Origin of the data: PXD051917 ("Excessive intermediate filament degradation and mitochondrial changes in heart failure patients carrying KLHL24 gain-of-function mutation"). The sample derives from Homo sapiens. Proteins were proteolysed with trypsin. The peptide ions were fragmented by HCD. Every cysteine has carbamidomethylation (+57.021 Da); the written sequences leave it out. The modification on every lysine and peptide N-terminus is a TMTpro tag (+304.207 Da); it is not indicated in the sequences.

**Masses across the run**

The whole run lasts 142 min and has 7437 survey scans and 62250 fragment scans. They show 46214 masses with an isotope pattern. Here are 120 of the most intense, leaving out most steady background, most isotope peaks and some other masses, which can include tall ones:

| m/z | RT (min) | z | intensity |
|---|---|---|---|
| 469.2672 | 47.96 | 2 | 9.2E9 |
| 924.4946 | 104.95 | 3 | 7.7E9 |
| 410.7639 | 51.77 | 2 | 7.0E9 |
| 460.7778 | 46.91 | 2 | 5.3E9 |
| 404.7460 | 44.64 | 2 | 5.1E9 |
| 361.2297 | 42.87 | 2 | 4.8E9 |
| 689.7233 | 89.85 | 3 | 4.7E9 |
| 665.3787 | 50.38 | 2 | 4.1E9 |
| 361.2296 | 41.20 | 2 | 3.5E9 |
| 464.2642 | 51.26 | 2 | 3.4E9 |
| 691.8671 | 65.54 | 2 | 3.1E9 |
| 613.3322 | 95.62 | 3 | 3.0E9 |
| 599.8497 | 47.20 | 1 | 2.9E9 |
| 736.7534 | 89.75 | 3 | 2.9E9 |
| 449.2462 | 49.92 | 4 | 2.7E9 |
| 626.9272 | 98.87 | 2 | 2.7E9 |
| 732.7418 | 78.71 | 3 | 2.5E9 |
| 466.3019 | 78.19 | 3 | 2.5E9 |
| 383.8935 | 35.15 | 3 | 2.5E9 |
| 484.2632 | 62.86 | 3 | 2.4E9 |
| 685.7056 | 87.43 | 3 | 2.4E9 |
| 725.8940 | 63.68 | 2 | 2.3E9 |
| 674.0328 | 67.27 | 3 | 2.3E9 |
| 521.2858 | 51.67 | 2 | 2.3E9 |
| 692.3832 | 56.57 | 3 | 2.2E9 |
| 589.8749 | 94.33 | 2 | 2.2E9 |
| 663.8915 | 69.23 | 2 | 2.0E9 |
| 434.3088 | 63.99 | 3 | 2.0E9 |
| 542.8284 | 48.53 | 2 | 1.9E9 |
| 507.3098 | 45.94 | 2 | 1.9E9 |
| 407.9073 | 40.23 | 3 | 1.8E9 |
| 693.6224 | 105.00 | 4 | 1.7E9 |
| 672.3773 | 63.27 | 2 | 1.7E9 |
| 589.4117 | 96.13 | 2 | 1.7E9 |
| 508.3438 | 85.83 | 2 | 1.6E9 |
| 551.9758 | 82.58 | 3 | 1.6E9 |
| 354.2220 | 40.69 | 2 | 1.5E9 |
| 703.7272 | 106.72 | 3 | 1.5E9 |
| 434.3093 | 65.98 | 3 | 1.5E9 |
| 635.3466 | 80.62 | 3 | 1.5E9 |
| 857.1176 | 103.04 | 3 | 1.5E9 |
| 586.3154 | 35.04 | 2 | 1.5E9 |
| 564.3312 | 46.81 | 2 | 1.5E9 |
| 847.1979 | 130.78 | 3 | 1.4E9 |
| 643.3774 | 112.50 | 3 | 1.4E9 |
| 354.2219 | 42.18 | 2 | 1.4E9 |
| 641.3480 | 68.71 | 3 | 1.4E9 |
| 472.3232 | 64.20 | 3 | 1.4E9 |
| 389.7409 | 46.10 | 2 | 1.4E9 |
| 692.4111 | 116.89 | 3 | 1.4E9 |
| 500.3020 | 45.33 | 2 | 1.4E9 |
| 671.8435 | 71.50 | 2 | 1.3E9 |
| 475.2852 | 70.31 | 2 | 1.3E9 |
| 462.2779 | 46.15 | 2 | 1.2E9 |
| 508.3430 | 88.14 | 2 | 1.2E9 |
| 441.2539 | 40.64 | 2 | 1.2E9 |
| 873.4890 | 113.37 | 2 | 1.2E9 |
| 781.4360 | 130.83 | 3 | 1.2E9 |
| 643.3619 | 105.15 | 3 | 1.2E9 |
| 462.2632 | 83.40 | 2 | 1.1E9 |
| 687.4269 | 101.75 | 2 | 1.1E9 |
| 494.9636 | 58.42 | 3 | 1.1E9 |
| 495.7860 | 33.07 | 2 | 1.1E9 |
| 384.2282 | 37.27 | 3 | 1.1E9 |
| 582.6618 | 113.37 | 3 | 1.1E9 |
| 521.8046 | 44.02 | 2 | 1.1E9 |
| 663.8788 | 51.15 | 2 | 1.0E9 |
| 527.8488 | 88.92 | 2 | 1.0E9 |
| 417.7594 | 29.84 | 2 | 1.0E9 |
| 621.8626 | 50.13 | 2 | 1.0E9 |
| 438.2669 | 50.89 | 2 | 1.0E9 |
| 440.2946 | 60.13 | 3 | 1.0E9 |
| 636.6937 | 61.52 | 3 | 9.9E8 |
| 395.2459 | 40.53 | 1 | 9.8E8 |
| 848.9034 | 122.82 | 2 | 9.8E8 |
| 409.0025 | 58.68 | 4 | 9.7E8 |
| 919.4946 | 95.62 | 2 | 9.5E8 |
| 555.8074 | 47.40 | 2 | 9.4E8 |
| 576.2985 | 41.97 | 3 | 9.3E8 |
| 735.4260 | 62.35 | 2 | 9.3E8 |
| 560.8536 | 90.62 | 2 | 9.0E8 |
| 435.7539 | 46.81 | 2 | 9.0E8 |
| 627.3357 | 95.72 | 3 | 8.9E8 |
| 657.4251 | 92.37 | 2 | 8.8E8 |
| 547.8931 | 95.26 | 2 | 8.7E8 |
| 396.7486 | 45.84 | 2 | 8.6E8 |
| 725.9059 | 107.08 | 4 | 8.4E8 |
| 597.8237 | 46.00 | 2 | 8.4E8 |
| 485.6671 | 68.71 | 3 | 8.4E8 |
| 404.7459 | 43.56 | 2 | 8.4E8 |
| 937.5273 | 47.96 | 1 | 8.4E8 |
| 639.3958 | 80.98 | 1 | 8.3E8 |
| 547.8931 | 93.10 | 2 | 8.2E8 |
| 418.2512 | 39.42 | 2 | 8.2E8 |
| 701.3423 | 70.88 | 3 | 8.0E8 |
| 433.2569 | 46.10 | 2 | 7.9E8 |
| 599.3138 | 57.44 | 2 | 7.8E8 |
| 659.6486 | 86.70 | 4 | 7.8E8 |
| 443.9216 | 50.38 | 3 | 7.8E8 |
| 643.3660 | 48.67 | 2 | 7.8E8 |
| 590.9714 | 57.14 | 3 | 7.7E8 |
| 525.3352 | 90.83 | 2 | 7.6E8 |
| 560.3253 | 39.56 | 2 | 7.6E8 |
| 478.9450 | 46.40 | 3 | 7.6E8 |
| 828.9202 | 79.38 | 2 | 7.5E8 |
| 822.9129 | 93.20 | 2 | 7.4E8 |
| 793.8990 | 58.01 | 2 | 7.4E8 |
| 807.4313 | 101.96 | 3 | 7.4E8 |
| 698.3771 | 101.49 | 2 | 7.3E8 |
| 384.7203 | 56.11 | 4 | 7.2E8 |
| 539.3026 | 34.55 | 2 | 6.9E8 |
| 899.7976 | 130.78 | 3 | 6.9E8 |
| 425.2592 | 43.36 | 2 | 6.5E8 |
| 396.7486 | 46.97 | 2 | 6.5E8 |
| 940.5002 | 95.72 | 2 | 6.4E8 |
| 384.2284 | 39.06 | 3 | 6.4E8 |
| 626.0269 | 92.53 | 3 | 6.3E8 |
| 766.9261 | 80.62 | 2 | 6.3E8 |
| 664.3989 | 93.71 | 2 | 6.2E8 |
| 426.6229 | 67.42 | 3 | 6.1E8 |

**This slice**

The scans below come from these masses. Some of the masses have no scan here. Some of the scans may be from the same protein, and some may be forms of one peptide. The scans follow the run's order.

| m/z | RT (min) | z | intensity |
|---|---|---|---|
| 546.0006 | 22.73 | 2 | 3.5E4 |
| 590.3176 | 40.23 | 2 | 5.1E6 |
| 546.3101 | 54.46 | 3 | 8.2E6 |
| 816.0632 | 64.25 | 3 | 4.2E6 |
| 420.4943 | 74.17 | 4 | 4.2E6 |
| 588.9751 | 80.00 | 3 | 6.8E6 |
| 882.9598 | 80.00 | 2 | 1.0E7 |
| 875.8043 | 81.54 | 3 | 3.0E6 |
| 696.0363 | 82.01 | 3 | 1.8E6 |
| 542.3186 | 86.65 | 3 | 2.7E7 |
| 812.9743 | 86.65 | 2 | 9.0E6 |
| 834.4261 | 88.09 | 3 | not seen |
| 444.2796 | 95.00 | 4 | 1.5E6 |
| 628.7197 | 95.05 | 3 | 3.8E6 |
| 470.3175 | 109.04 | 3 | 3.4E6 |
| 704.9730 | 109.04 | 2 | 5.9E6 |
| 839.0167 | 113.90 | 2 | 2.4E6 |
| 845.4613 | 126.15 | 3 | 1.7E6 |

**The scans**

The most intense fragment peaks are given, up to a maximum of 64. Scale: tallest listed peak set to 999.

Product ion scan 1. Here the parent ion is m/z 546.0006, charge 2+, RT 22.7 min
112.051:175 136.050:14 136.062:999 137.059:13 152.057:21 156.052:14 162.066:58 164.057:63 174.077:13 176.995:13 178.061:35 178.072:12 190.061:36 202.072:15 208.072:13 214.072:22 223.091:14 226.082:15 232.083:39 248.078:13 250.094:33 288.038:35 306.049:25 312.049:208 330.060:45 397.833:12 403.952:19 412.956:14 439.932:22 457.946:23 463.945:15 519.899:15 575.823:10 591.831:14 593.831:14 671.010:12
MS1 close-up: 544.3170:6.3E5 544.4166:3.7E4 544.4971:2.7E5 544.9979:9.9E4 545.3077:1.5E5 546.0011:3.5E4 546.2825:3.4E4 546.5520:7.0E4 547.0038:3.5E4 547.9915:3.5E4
Call: no peptide assigned

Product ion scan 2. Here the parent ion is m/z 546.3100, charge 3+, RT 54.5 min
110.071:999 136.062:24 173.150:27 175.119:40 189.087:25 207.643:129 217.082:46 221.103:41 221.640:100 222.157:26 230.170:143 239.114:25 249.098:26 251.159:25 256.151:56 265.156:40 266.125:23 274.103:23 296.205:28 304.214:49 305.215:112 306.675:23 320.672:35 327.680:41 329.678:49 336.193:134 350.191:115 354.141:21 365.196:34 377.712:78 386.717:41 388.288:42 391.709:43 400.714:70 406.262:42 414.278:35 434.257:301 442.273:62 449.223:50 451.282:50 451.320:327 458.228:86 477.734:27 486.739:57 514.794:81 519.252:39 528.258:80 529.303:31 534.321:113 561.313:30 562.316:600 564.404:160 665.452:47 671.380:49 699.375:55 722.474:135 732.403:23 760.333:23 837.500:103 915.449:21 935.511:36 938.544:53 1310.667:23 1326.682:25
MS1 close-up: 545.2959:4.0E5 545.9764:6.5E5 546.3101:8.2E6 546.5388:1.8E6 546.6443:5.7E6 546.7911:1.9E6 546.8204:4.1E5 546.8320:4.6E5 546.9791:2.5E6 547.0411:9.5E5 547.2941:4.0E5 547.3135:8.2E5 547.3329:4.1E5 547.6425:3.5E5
Call: EQHTDGTLK 0.99
Ion assignments: imm(H) 110.071, internal-TD-CO 189.087, internal-TD 217.082, internal-HT-H2O 221.103, internal-HT 239.114, internal-QH 266.125, internal-TDG 274.103, cleaved tag 305.215, b3^2 350.191, internal-HTD 354.141, b4-H2O^2 391.709, b4^2 400.714, a1 406.262, b1 434.257, b5-H2O^2 449.223, y1 451.320, b5^2 458.228, b6-H2O^2 477.734, b6^2 486.739, b7-H2O^2 528.258, y7-H2O^2 529.303, a2 534.321, b2 562.316, y2 564.404, y3 665.452, a3 671.380, b3 699.375, y4 722.474, y5 837.500, b5 915.449, y6 938.544

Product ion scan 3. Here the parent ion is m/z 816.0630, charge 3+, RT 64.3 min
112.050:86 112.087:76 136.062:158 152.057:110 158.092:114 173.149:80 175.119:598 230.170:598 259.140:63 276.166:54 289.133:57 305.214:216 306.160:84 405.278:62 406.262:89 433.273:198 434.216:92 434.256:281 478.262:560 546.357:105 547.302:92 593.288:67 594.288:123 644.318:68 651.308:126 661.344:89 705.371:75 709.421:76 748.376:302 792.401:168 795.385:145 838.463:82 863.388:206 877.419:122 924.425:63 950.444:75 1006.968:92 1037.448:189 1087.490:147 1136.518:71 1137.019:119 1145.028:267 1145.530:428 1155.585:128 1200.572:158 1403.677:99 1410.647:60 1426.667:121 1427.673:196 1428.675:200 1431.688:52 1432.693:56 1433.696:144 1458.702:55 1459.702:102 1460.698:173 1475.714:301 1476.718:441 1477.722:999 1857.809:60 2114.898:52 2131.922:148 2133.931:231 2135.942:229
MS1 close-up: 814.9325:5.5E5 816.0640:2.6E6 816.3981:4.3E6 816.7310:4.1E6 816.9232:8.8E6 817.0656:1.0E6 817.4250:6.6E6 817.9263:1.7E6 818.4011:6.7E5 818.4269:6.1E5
Call: ECGPDNKCESNLQMR 0.99
Ion assignments: imm(R-NH3) 112.087, y1-NH3 158.092, y1 175.119, y2-NH3 289.133, cleaved tag 305.214, y2 306.160, a1 406.262, y3 434.216, b1 434.256, y4 547.302, b2 594.288, y5-NH3 644.318, b3 651.308, y5 661.344, b7^2 705.371, y10^2 792.401, b5 863.388, y7 877.419, b11^2 950.444, y8 1037.448
Further peaks fit a co-eluting peptide: QLYETTDTTTR/2 at m/z 816.92, with y2 276.166, y4 478.262, b2 546.357, y5 593.288, b3 709.421, y7 795.385, b4 838.463, y8 924.425, y9 1087.490, b7 1155.585, y10 1200.572

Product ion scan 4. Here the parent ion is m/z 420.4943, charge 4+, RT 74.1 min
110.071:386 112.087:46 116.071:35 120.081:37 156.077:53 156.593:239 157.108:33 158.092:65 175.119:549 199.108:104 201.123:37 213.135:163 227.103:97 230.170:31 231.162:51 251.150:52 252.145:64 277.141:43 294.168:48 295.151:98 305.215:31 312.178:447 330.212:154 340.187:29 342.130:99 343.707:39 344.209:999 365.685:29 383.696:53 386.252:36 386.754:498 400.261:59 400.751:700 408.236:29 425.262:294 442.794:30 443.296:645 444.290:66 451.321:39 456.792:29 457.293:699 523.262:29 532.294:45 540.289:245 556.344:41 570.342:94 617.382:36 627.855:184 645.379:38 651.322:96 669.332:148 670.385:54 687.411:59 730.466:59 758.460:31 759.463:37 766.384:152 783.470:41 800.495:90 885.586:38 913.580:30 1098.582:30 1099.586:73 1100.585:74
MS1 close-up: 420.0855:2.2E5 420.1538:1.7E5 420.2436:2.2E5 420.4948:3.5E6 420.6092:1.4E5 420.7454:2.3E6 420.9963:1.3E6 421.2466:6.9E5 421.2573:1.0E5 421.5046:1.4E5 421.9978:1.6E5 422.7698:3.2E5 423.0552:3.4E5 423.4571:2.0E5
Call: RPELIPEDLHR 0.99
Ion assignments: imm(H) 110.071, imm(R-NH3) 112.087, y2^2 156.593, y1-H2O 157.108, y1-NH3 158.092, y1 175.119, internal-PE-CO 199.108, y3^2 213.135, internal-PE 227.103, b1^2 231.162, internal-LH 251.150, y2-H2O 294.168, y2-NH3 295.151, cleaved tag 305.215, y2 312.178, internal-PEL 340.187, internal-PED 342.130, b3^2 344.209, y6^2 383.696, b4^2 400.751, y3-NH3 408.236, y3 425.262, b5^2 457.293, y4-NH3 523.262, y4 540.289, b7^2 570.342, b8^2 627.855, y5-H2O 651.322, y5 669.332, b3-NH3 670.385, b3 687.411, y6 766.384, b4-NH3 783.470, b4 800.495, a5 885.586, b5 913.580

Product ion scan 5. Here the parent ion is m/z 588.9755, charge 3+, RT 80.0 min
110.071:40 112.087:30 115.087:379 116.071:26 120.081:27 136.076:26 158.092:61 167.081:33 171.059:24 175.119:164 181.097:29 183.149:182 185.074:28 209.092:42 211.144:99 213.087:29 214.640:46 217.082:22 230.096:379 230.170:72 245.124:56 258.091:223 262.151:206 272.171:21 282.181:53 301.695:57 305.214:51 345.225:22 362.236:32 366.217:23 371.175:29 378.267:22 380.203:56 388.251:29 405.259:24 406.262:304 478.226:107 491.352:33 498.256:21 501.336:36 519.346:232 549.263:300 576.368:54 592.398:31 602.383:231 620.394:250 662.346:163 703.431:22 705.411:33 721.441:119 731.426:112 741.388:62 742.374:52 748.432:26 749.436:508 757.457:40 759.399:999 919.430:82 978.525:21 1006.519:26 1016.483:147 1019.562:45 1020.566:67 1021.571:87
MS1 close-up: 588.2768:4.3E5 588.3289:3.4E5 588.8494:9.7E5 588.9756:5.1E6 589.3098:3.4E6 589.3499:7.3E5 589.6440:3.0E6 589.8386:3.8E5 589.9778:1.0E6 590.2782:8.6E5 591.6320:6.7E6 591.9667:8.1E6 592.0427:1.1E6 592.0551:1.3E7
Call: TLTEPCPLASESR 0.99
Ion assignments: imm(R-NH3) 112.087, y1-NH3 158.092, y1 175.119, internal-PL-CO 183.149, internal-PL 211.144, internal-SE 217.082, internal-PC-CO 230.096, y2-NH3 245.124, internal-PC 258.091, y2 262.151, internal-PLA 282.181, cleaved tag 305.214, internal-CPL 371.175, a1 378.267, y7^2 380.203, b1 406.262, y4 478.226, a2 491.352, internal-PLASE 498.256, b2-H2O 501.336, b2 519.346, y5 549.263, a3 592.398, b3-H2O 602.383, b3 620.394, y6 662.346, a4 721.441, b4-H2O 731.426, y7-H2O 741.388, y7-NH3 742.374, b4 749.436, y7 759.399, y8 919.430, a6 978.525, b6 1006.519, y9 1016.483

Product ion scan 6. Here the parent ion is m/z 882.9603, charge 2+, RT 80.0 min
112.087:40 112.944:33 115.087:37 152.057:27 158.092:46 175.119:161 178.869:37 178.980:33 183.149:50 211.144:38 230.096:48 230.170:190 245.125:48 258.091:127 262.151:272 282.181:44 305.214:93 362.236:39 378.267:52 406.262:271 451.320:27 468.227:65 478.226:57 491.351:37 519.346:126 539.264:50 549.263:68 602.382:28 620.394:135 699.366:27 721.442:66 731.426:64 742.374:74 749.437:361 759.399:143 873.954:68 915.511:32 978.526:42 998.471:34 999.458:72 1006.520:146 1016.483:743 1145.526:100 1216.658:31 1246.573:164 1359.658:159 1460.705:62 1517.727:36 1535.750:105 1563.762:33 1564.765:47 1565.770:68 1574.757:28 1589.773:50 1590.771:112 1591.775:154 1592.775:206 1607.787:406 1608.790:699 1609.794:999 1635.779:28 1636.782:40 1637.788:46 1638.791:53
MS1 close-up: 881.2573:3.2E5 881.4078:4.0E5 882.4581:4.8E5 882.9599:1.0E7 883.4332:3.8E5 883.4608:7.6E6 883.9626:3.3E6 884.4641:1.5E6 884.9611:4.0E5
Same neutral mass as scan 5, at another charge and at about the same time. Recurring here: that scan's b4, b6, y1, y2, y4, y5, y7 and y9.
Call: TLTEPCPLASESR 0.99
Ion assignments: imm(R-NH3) 112.087, y1-NH3 158.092, y1 175.119, internal-PL-CO 183.149, internal-PL 211.144, internal-PC-CO 230.096, y2-NH3 245.125, internal-PC 258.091, y2 262.151, internal-PLA 282.181, cleaved tag 305.214, a1 378.267, b1 406.262, internal-PCPL 468.227, y4 478.226, a2 491.351, b2 519.346, internal-PCPLA 539.264, y5 549.263, b3-H2O 602.382, b3 620.394, a4 721.442, b4-H2O 731.426, y7-NH3 742.374, b4 749.437, y7 759.399, prec-H2O^2 873.954, a6 978.526, y9-H2O 998.471, y9-NH3 999.458, b6 1006.520, y9 1016.483, y10 1145.526, b8 1216.658, y11 1246.573, y12 1359.658

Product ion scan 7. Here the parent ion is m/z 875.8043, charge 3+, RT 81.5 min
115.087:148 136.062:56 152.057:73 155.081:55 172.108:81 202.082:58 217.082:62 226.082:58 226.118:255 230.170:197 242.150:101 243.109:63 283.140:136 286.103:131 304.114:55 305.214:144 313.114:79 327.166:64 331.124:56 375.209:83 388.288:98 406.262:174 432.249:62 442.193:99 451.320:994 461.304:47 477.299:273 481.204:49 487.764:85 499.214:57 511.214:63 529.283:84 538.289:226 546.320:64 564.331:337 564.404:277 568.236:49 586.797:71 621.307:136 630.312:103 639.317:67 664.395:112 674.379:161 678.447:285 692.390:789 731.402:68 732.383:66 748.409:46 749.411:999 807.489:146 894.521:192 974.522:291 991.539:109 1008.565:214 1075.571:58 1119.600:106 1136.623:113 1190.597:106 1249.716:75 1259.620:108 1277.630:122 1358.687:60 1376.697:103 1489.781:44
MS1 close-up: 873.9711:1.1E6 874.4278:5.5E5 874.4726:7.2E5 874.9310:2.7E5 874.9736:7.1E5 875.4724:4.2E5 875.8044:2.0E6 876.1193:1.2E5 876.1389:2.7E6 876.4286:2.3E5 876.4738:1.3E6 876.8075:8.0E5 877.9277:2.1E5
Call: TASQGPQTDSVIQNSENIK 0.99
Ion assignments: internal-GP 155.081, internal-NS 202.082, internal-TD 217.082, internal-PQ 226.118, internal-IQ 242.150, internal-QN 243.109, internal-QGP 283.140, internal-TDS-H2O 286.103, internal-TDS 304.114, cleaved tag 305.214, internal-NSE-H2O 313.114, internal-PQT 327.166, internal-NSE 331.124, b1 406.262, internal-PQTD 442.193, y1 451.320, b2 477.299, b3-H2O 546.320, b3 564.331, y2 564.404, a4 664.395, b4-H2O 674.379, y3 678.447, b4 692.390, b5-H2O 731.402, b5-NH3 732.383, b5 749.411, y4 807.489, y5 894.521, b7 974.522, y6-NH3 991.539, y6 1008.565, b8 1075.571, y7-NH3 1119.600, y7 1136.623, b9 1190.597, y8 1249.716, b10-H2O 1259.620, b10 1277.630, b11-H2O 1358.687, b11 1376.697, b12 1489.781

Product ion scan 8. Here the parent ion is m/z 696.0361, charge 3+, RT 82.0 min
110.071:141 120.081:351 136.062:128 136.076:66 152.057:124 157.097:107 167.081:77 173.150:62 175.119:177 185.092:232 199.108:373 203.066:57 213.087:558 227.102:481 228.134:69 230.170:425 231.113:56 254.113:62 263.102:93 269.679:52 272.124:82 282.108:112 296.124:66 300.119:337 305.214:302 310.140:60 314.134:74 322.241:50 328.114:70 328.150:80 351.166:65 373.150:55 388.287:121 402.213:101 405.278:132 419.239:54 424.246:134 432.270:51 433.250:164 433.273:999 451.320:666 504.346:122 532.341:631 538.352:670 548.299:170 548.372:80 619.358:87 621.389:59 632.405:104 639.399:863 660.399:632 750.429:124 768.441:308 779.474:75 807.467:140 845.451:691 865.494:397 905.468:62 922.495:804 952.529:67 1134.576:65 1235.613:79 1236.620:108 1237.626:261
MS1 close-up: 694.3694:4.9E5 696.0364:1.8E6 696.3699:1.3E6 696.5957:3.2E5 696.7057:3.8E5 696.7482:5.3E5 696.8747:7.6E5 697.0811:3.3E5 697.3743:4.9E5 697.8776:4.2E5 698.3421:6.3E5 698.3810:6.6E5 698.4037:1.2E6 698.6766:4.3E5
Call: QVQFDPDSPETSK 0.99
Ion assignments: imm(F) 120.081, internal-SP-CO 157.097, internal-SP-H2O 167.081, internal-SP 185.092, internal-PE-CO 199.108, internal-DS 203.066, internal-DP 213.087, internal-PE 227.102, internal-VQ 228.134, internal-FD 263.102, y2^2 269.679, internal-PDS-H2O 282.108, internal-SPE-H2O 296.124, internal-PDS 300.119, cleaved tag 305.214, internal-PET-H2O 310.140, internal-SPE 314.134, internal-DPD 328.114, internal-PET 328.150, a1 405.278, y5-H2O^2 424.246, y5^2 433.250, b1 433.273, y1 451.320, a2 504.346, b2 532.341, y2 538.352, y3-H2O 621.389, a3 632.405, y3 639.399, b3 660.399, y4-H2O 750.429, y4 768.441, a4 779.474, b4 807.467, y5 865.494, b5-NH3 905.468, b5 922.495, y6 952.529, b7 1134.576

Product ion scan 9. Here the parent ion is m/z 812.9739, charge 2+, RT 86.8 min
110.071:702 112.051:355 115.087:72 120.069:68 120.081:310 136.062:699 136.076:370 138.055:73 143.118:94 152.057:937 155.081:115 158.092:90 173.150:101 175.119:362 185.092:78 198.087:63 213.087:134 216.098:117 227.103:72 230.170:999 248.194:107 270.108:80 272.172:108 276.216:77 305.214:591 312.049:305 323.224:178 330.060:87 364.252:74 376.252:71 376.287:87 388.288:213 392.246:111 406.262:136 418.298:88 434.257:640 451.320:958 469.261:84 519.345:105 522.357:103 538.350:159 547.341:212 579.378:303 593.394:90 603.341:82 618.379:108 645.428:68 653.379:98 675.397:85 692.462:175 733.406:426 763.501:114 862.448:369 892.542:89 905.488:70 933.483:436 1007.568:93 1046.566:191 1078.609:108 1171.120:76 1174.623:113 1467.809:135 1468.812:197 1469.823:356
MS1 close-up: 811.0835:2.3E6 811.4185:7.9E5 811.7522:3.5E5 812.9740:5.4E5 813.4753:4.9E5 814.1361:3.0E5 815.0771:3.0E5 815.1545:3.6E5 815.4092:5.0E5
Call: ELADEALQK 0.99
Ion assignments: cleaved tag 305.214, a1 406.262, b1 434.257, y1 451.320, a2 519.345, b2 547.341, y2 579.378, b3 618.379, y3 692.462, b4 733.406, y4 763.501, b5 862.448, y5 892.542, a6 905.488, b6 933.483, y6 1007.568, b7 1046.566, y7 1078.609, b8 1174.623

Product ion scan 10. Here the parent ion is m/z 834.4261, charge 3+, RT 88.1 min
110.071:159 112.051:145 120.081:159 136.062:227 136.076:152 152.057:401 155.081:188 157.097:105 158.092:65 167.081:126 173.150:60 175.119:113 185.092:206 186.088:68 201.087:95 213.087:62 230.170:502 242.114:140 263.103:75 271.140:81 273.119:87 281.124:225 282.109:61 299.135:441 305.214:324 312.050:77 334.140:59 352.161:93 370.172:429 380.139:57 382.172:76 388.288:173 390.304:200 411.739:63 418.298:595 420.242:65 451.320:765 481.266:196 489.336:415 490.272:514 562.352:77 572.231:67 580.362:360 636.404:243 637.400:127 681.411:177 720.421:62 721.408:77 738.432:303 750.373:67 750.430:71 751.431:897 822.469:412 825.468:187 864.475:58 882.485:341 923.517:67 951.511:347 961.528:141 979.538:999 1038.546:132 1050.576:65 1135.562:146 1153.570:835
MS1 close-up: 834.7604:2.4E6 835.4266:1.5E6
Call: IAFDAESDPSNAPGSGTEK 0.99
Ion assignments: imm(F) 120.081, internal-PG 155.081, internal-PS-CO 157.097, internal-NA-CO 158.092, internal-PS-H2O 167.081, internal-PS 185.092, internal-NA 186.088, internal-AE 201.087, internal-DP 213.087, internal-PGS 242.114, internal-FD 263.103, internal-SNA 273.119, internal-PSN-H2O 281.124, internal-PSN 299.135, cleaved tag 305.214, internal-AFD 334.140, internal-PSNA 370.172, a1 390.304, b1 418.298, y1 451.320, y7-H2O^2 481.266, b2 489.336, y7^2 490.272, y2-H2O 562.352, y2 580.362, b3 636.404, y3 681.411, y4-H2O 720.421, y4-NH3 721.408, y4 738.432, b4 751.431, b5 822.469, y5 825.468, y6-H2O 864.475, y6 882.485, a6 923.517, b6 951.511, y7-H2O 961.528, y7 979.538, b7 1038.546, y8 1050.576, b8-H2O 1135.562, b8 1153.570

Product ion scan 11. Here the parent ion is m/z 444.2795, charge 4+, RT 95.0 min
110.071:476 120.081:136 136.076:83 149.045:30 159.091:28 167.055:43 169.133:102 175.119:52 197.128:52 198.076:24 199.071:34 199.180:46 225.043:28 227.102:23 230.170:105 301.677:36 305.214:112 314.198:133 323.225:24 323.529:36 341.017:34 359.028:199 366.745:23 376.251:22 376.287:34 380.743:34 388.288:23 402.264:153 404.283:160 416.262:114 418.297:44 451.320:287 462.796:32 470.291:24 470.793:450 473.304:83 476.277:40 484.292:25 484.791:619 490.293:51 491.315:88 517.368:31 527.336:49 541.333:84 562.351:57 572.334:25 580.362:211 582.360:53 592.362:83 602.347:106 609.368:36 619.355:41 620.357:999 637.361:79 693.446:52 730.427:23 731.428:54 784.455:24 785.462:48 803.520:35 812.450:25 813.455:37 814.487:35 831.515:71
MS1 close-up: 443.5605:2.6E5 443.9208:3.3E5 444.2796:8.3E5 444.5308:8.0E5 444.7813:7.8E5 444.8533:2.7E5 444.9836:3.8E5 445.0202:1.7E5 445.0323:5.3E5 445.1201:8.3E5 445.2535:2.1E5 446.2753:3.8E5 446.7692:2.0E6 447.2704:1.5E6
Call: RLWAHLIEK 0.99
Ion assignments: imm(H) 110.071, imm(W) 159.091, cleaved tag 305.214, b5^3 323.529, b3^2 380.743, b4^2 416.262, y1 451.320, b5-NH3^2 476.277, b5^2 484.791, b6^2 541.333, y2-H2O 562.351, y2 580.362, y3 693.446, a4 803.520, b4-NH3 814.487, b4 831.515

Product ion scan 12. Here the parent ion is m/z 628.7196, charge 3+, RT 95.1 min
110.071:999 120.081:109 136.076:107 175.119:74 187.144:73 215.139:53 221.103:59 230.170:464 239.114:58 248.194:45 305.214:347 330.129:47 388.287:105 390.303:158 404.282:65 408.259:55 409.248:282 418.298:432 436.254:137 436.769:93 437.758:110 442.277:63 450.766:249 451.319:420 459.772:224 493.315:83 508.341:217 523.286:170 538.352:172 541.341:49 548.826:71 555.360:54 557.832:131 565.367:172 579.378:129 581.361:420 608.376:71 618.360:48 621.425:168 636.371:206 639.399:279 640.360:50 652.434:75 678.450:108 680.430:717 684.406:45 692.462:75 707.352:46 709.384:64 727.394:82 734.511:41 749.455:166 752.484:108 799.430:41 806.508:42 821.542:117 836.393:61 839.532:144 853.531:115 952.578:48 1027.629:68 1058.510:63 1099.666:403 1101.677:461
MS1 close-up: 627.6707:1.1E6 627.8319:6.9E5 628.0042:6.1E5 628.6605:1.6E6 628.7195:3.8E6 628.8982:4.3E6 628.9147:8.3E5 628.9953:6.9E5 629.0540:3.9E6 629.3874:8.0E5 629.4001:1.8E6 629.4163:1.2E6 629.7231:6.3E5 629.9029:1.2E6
Call: LYVHTLTITSK 0.99
Ion assignments: imm(H) 110.071, imm(Y) 136.076, internal-TL-CO 187.144, internal-TL 215.139, internal-HT-H2O 221.103, internal-HT 239.114, cleaved tag 305.214, a1 390.303, b4^2 409.248, b1 418.298, b5-H2O^2 450.766, y1 451.319, b5^2 459.772, y2 538.352, b7-H2O^2 557.832, b2 581.361, y3 639.399, a3 652.434, b3 680.430, y4 752.484, y5 853.531

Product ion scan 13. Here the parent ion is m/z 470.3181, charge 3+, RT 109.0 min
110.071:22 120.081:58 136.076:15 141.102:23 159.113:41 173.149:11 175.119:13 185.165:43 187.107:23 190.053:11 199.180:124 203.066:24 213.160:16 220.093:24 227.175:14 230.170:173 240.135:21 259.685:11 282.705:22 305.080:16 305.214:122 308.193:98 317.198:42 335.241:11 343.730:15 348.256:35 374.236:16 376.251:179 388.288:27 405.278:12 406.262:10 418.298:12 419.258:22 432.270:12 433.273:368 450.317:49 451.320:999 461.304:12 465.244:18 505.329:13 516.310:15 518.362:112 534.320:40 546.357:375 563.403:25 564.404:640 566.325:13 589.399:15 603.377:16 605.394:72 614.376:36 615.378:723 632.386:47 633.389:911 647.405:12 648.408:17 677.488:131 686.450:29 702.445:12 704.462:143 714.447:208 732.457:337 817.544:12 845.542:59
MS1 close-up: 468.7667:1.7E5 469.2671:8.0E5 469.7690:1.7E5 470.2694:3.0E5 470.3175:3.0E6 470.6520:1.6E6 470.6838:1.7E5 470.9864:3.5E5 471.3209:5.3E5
Call: AGLSVLLK 0.99
Ion assignments: internal-SV-CO 159.113, internal-VL-CO 185.165, internal-SV 187.107, internal-LL-CO 199.180, internal-VL 213.160, internal-LL 227.175, y2^2 282.705, cleaved tag 305.214, a1 348.256, b1 376.251, a2 405.278, b2 433.273, y1 451.320, a3 518.362, b3 546.357, y2 564.404, a4 605.394, b4-H2O 615.378, b4 633.389, y3 677.488, a5 704.462, b5-H2O 714.447, b5 732.457, a6 817.544, b6 845.542

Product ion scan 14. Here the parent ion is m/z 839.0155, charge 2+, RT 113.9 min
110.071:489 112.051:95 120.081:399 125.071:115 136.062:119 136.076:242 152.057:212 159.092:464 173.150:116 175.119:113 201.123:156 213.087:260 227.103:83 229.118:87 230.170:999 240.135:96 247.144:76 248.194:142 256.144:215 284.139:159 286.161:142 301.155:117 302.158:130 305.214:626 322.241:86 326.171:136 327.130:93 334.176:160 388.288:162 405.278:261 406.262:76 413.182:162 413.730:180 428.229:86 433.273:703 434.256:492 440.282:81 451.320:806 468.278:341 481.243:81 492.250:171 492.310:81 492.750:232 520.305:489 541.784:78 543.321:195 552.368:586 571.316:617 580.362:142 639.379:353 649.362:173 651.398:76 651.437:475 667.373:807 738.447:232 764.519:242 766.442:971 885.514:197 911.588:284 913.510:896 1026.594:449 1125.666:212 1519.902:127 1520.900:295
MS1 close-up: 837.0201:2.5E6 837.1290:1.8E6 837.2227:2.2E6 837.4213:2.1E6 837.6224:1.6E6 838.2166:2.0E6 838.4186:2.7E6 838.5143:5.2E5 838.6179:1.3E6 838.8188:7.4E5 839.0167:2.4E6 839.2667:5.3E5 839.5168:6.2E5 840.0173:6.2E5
Call: QSFVFIVTK 0.99
Ion assignments: imm(F) 120.081, internal-VT 201.123, internal-FV 247.144, cleaved tag 305.214, internal-SFV 334.176, a1 405.278, b1 433.273, y1 451.320, internal-SFVF 481.243, a2 492.310, b2 520.305, y2 552.368, a3 639.379, b3-H2O 649.362, y3 651.437, b3 667.373, a4 738.447, y4 764.519, b4 766.442, a5 885.514, y5 911.588, b5 913.510, b6 1026.594, b7 1125.666

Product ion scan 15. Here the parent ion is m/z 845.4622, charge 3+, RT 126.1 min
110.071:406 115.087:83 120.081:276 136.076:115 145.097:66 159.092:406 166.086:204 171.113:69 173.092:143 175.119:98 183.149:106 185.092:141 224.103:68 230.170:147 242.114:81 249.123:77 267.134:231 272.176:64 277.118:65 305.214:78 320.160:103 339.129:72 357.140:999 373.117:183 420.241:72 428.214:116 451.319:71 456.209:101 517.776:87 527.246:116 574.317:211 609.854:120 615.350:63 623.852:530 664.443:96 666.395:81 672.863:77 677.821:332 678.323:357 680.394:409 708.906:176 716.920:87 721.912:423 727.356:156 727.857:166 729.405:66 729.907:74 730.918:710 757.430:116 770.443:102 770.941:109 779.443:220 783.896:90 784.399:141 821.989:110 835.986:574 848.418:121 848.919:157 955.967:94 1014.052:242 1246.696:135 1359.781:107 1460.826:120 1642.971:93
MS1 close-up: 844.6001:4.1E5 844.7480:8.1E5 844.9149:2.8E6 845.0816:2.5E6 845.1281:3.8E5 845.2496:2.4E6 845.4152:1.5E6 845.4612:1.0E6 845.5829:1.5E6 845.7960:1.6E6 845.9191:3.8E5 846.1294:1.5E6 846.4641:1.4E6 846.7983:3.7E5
Call: DSLREELVITPLPSGDVAATF 0.99
Ion assignments: imm(F) 120.081, internal-AT-CO 145.097, y1 166.086, internal-VA 171.113, internal-AT 173.092, internal-PS 185.092, internal-PSG-H2O 224.103, internal-PSG 242.114, y2-H2O 249.123, y2 267.134, cleaved tag 305.214, y3-H2O 320.160, internal-PSGD 357.140, b1 420.241, internal-PSGDV 456.209, b6^2 517.776, internal-PSGDVA 527.246, b7^2 574.317, b8^2 623.852, b9^2 680.394, b10-H2O^2 721.912, b10^2 730.918, b11-H2O^2 770.443, b11-H2O^2 isotope 770.941, b11^2 779.443, b12^2 835.986, b16^2 1014.052, b8 1246.696, b9 1359.781, b10 1460.826

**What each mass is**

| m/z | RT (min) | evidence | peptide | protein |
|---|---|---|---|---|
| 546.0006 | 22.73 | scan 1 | unknown | - |
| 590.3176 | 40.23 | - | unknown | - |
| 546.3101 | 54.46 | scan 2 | EQHTDGTLK | ARHGEF12 |
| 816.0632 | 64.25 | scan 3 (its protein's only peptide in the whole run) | ECGPDNKCESNLQMR | ITGA3 (rests on one peptide) |
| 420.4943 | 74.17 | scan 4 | RPELIPEDLHR | ARHGEF12 |
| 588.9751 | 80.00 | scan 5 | TLTEPCPLASESR | PIGT |
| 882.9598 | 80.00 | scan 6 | TLTEPCPLASESR | PIGT |
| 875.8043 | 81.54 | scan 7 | TASQGPQTDSVIQNSENIK | ARHGEF12 |
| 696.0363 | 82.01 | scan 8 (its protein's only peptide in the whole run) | QVQFDPDSPETSK | MAP3K2 (or a close relative) (rests on one peptide) |
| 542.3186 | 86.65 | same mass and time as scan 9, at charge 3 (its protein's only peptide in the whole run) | ELADEALQK | ACSS2 (rests on one peptide) |
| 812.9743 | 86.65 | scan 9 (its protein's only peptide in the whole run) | ELADEALQK | ACSS2 (rests on one peptide) |
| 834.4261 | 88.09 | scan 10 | IAFDAESDPSNAPGSGTEK | ELMO2 |
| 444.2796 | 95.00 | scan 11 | RLWAHLIEK | MMUT |
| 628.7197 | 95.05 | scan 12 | LYVHTLTITSK | PIGT |
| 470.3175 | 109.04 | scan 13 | AGLSVLLK | PIGT |
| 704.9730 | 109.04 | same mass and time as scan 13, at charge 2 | AGLSVLLK | PIGT |
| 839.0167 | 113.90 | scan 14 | QSFVFIVTK | PPCS |
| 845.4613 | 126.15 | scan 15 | DSLREELVITPLPSGDVAATF | PIGT |

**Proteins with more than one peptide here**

- Scans 2, 4 and 7: 3 peptides of Rho guanine nucleotide exchange factor 12 (ARHGEF12, Q9NZN5). These scans cover residues 452-462, 1218-1226 and 1286-1304 of its 1544 residues.
- Scans 5, 6, 12, 13 and 15: 4 peptides of GPI-anchor transamidase component PIGT (PIGT, Q969N2). These scans cover residues 28-48, 199-206, 267-279 and 395-405 of its 578 residues.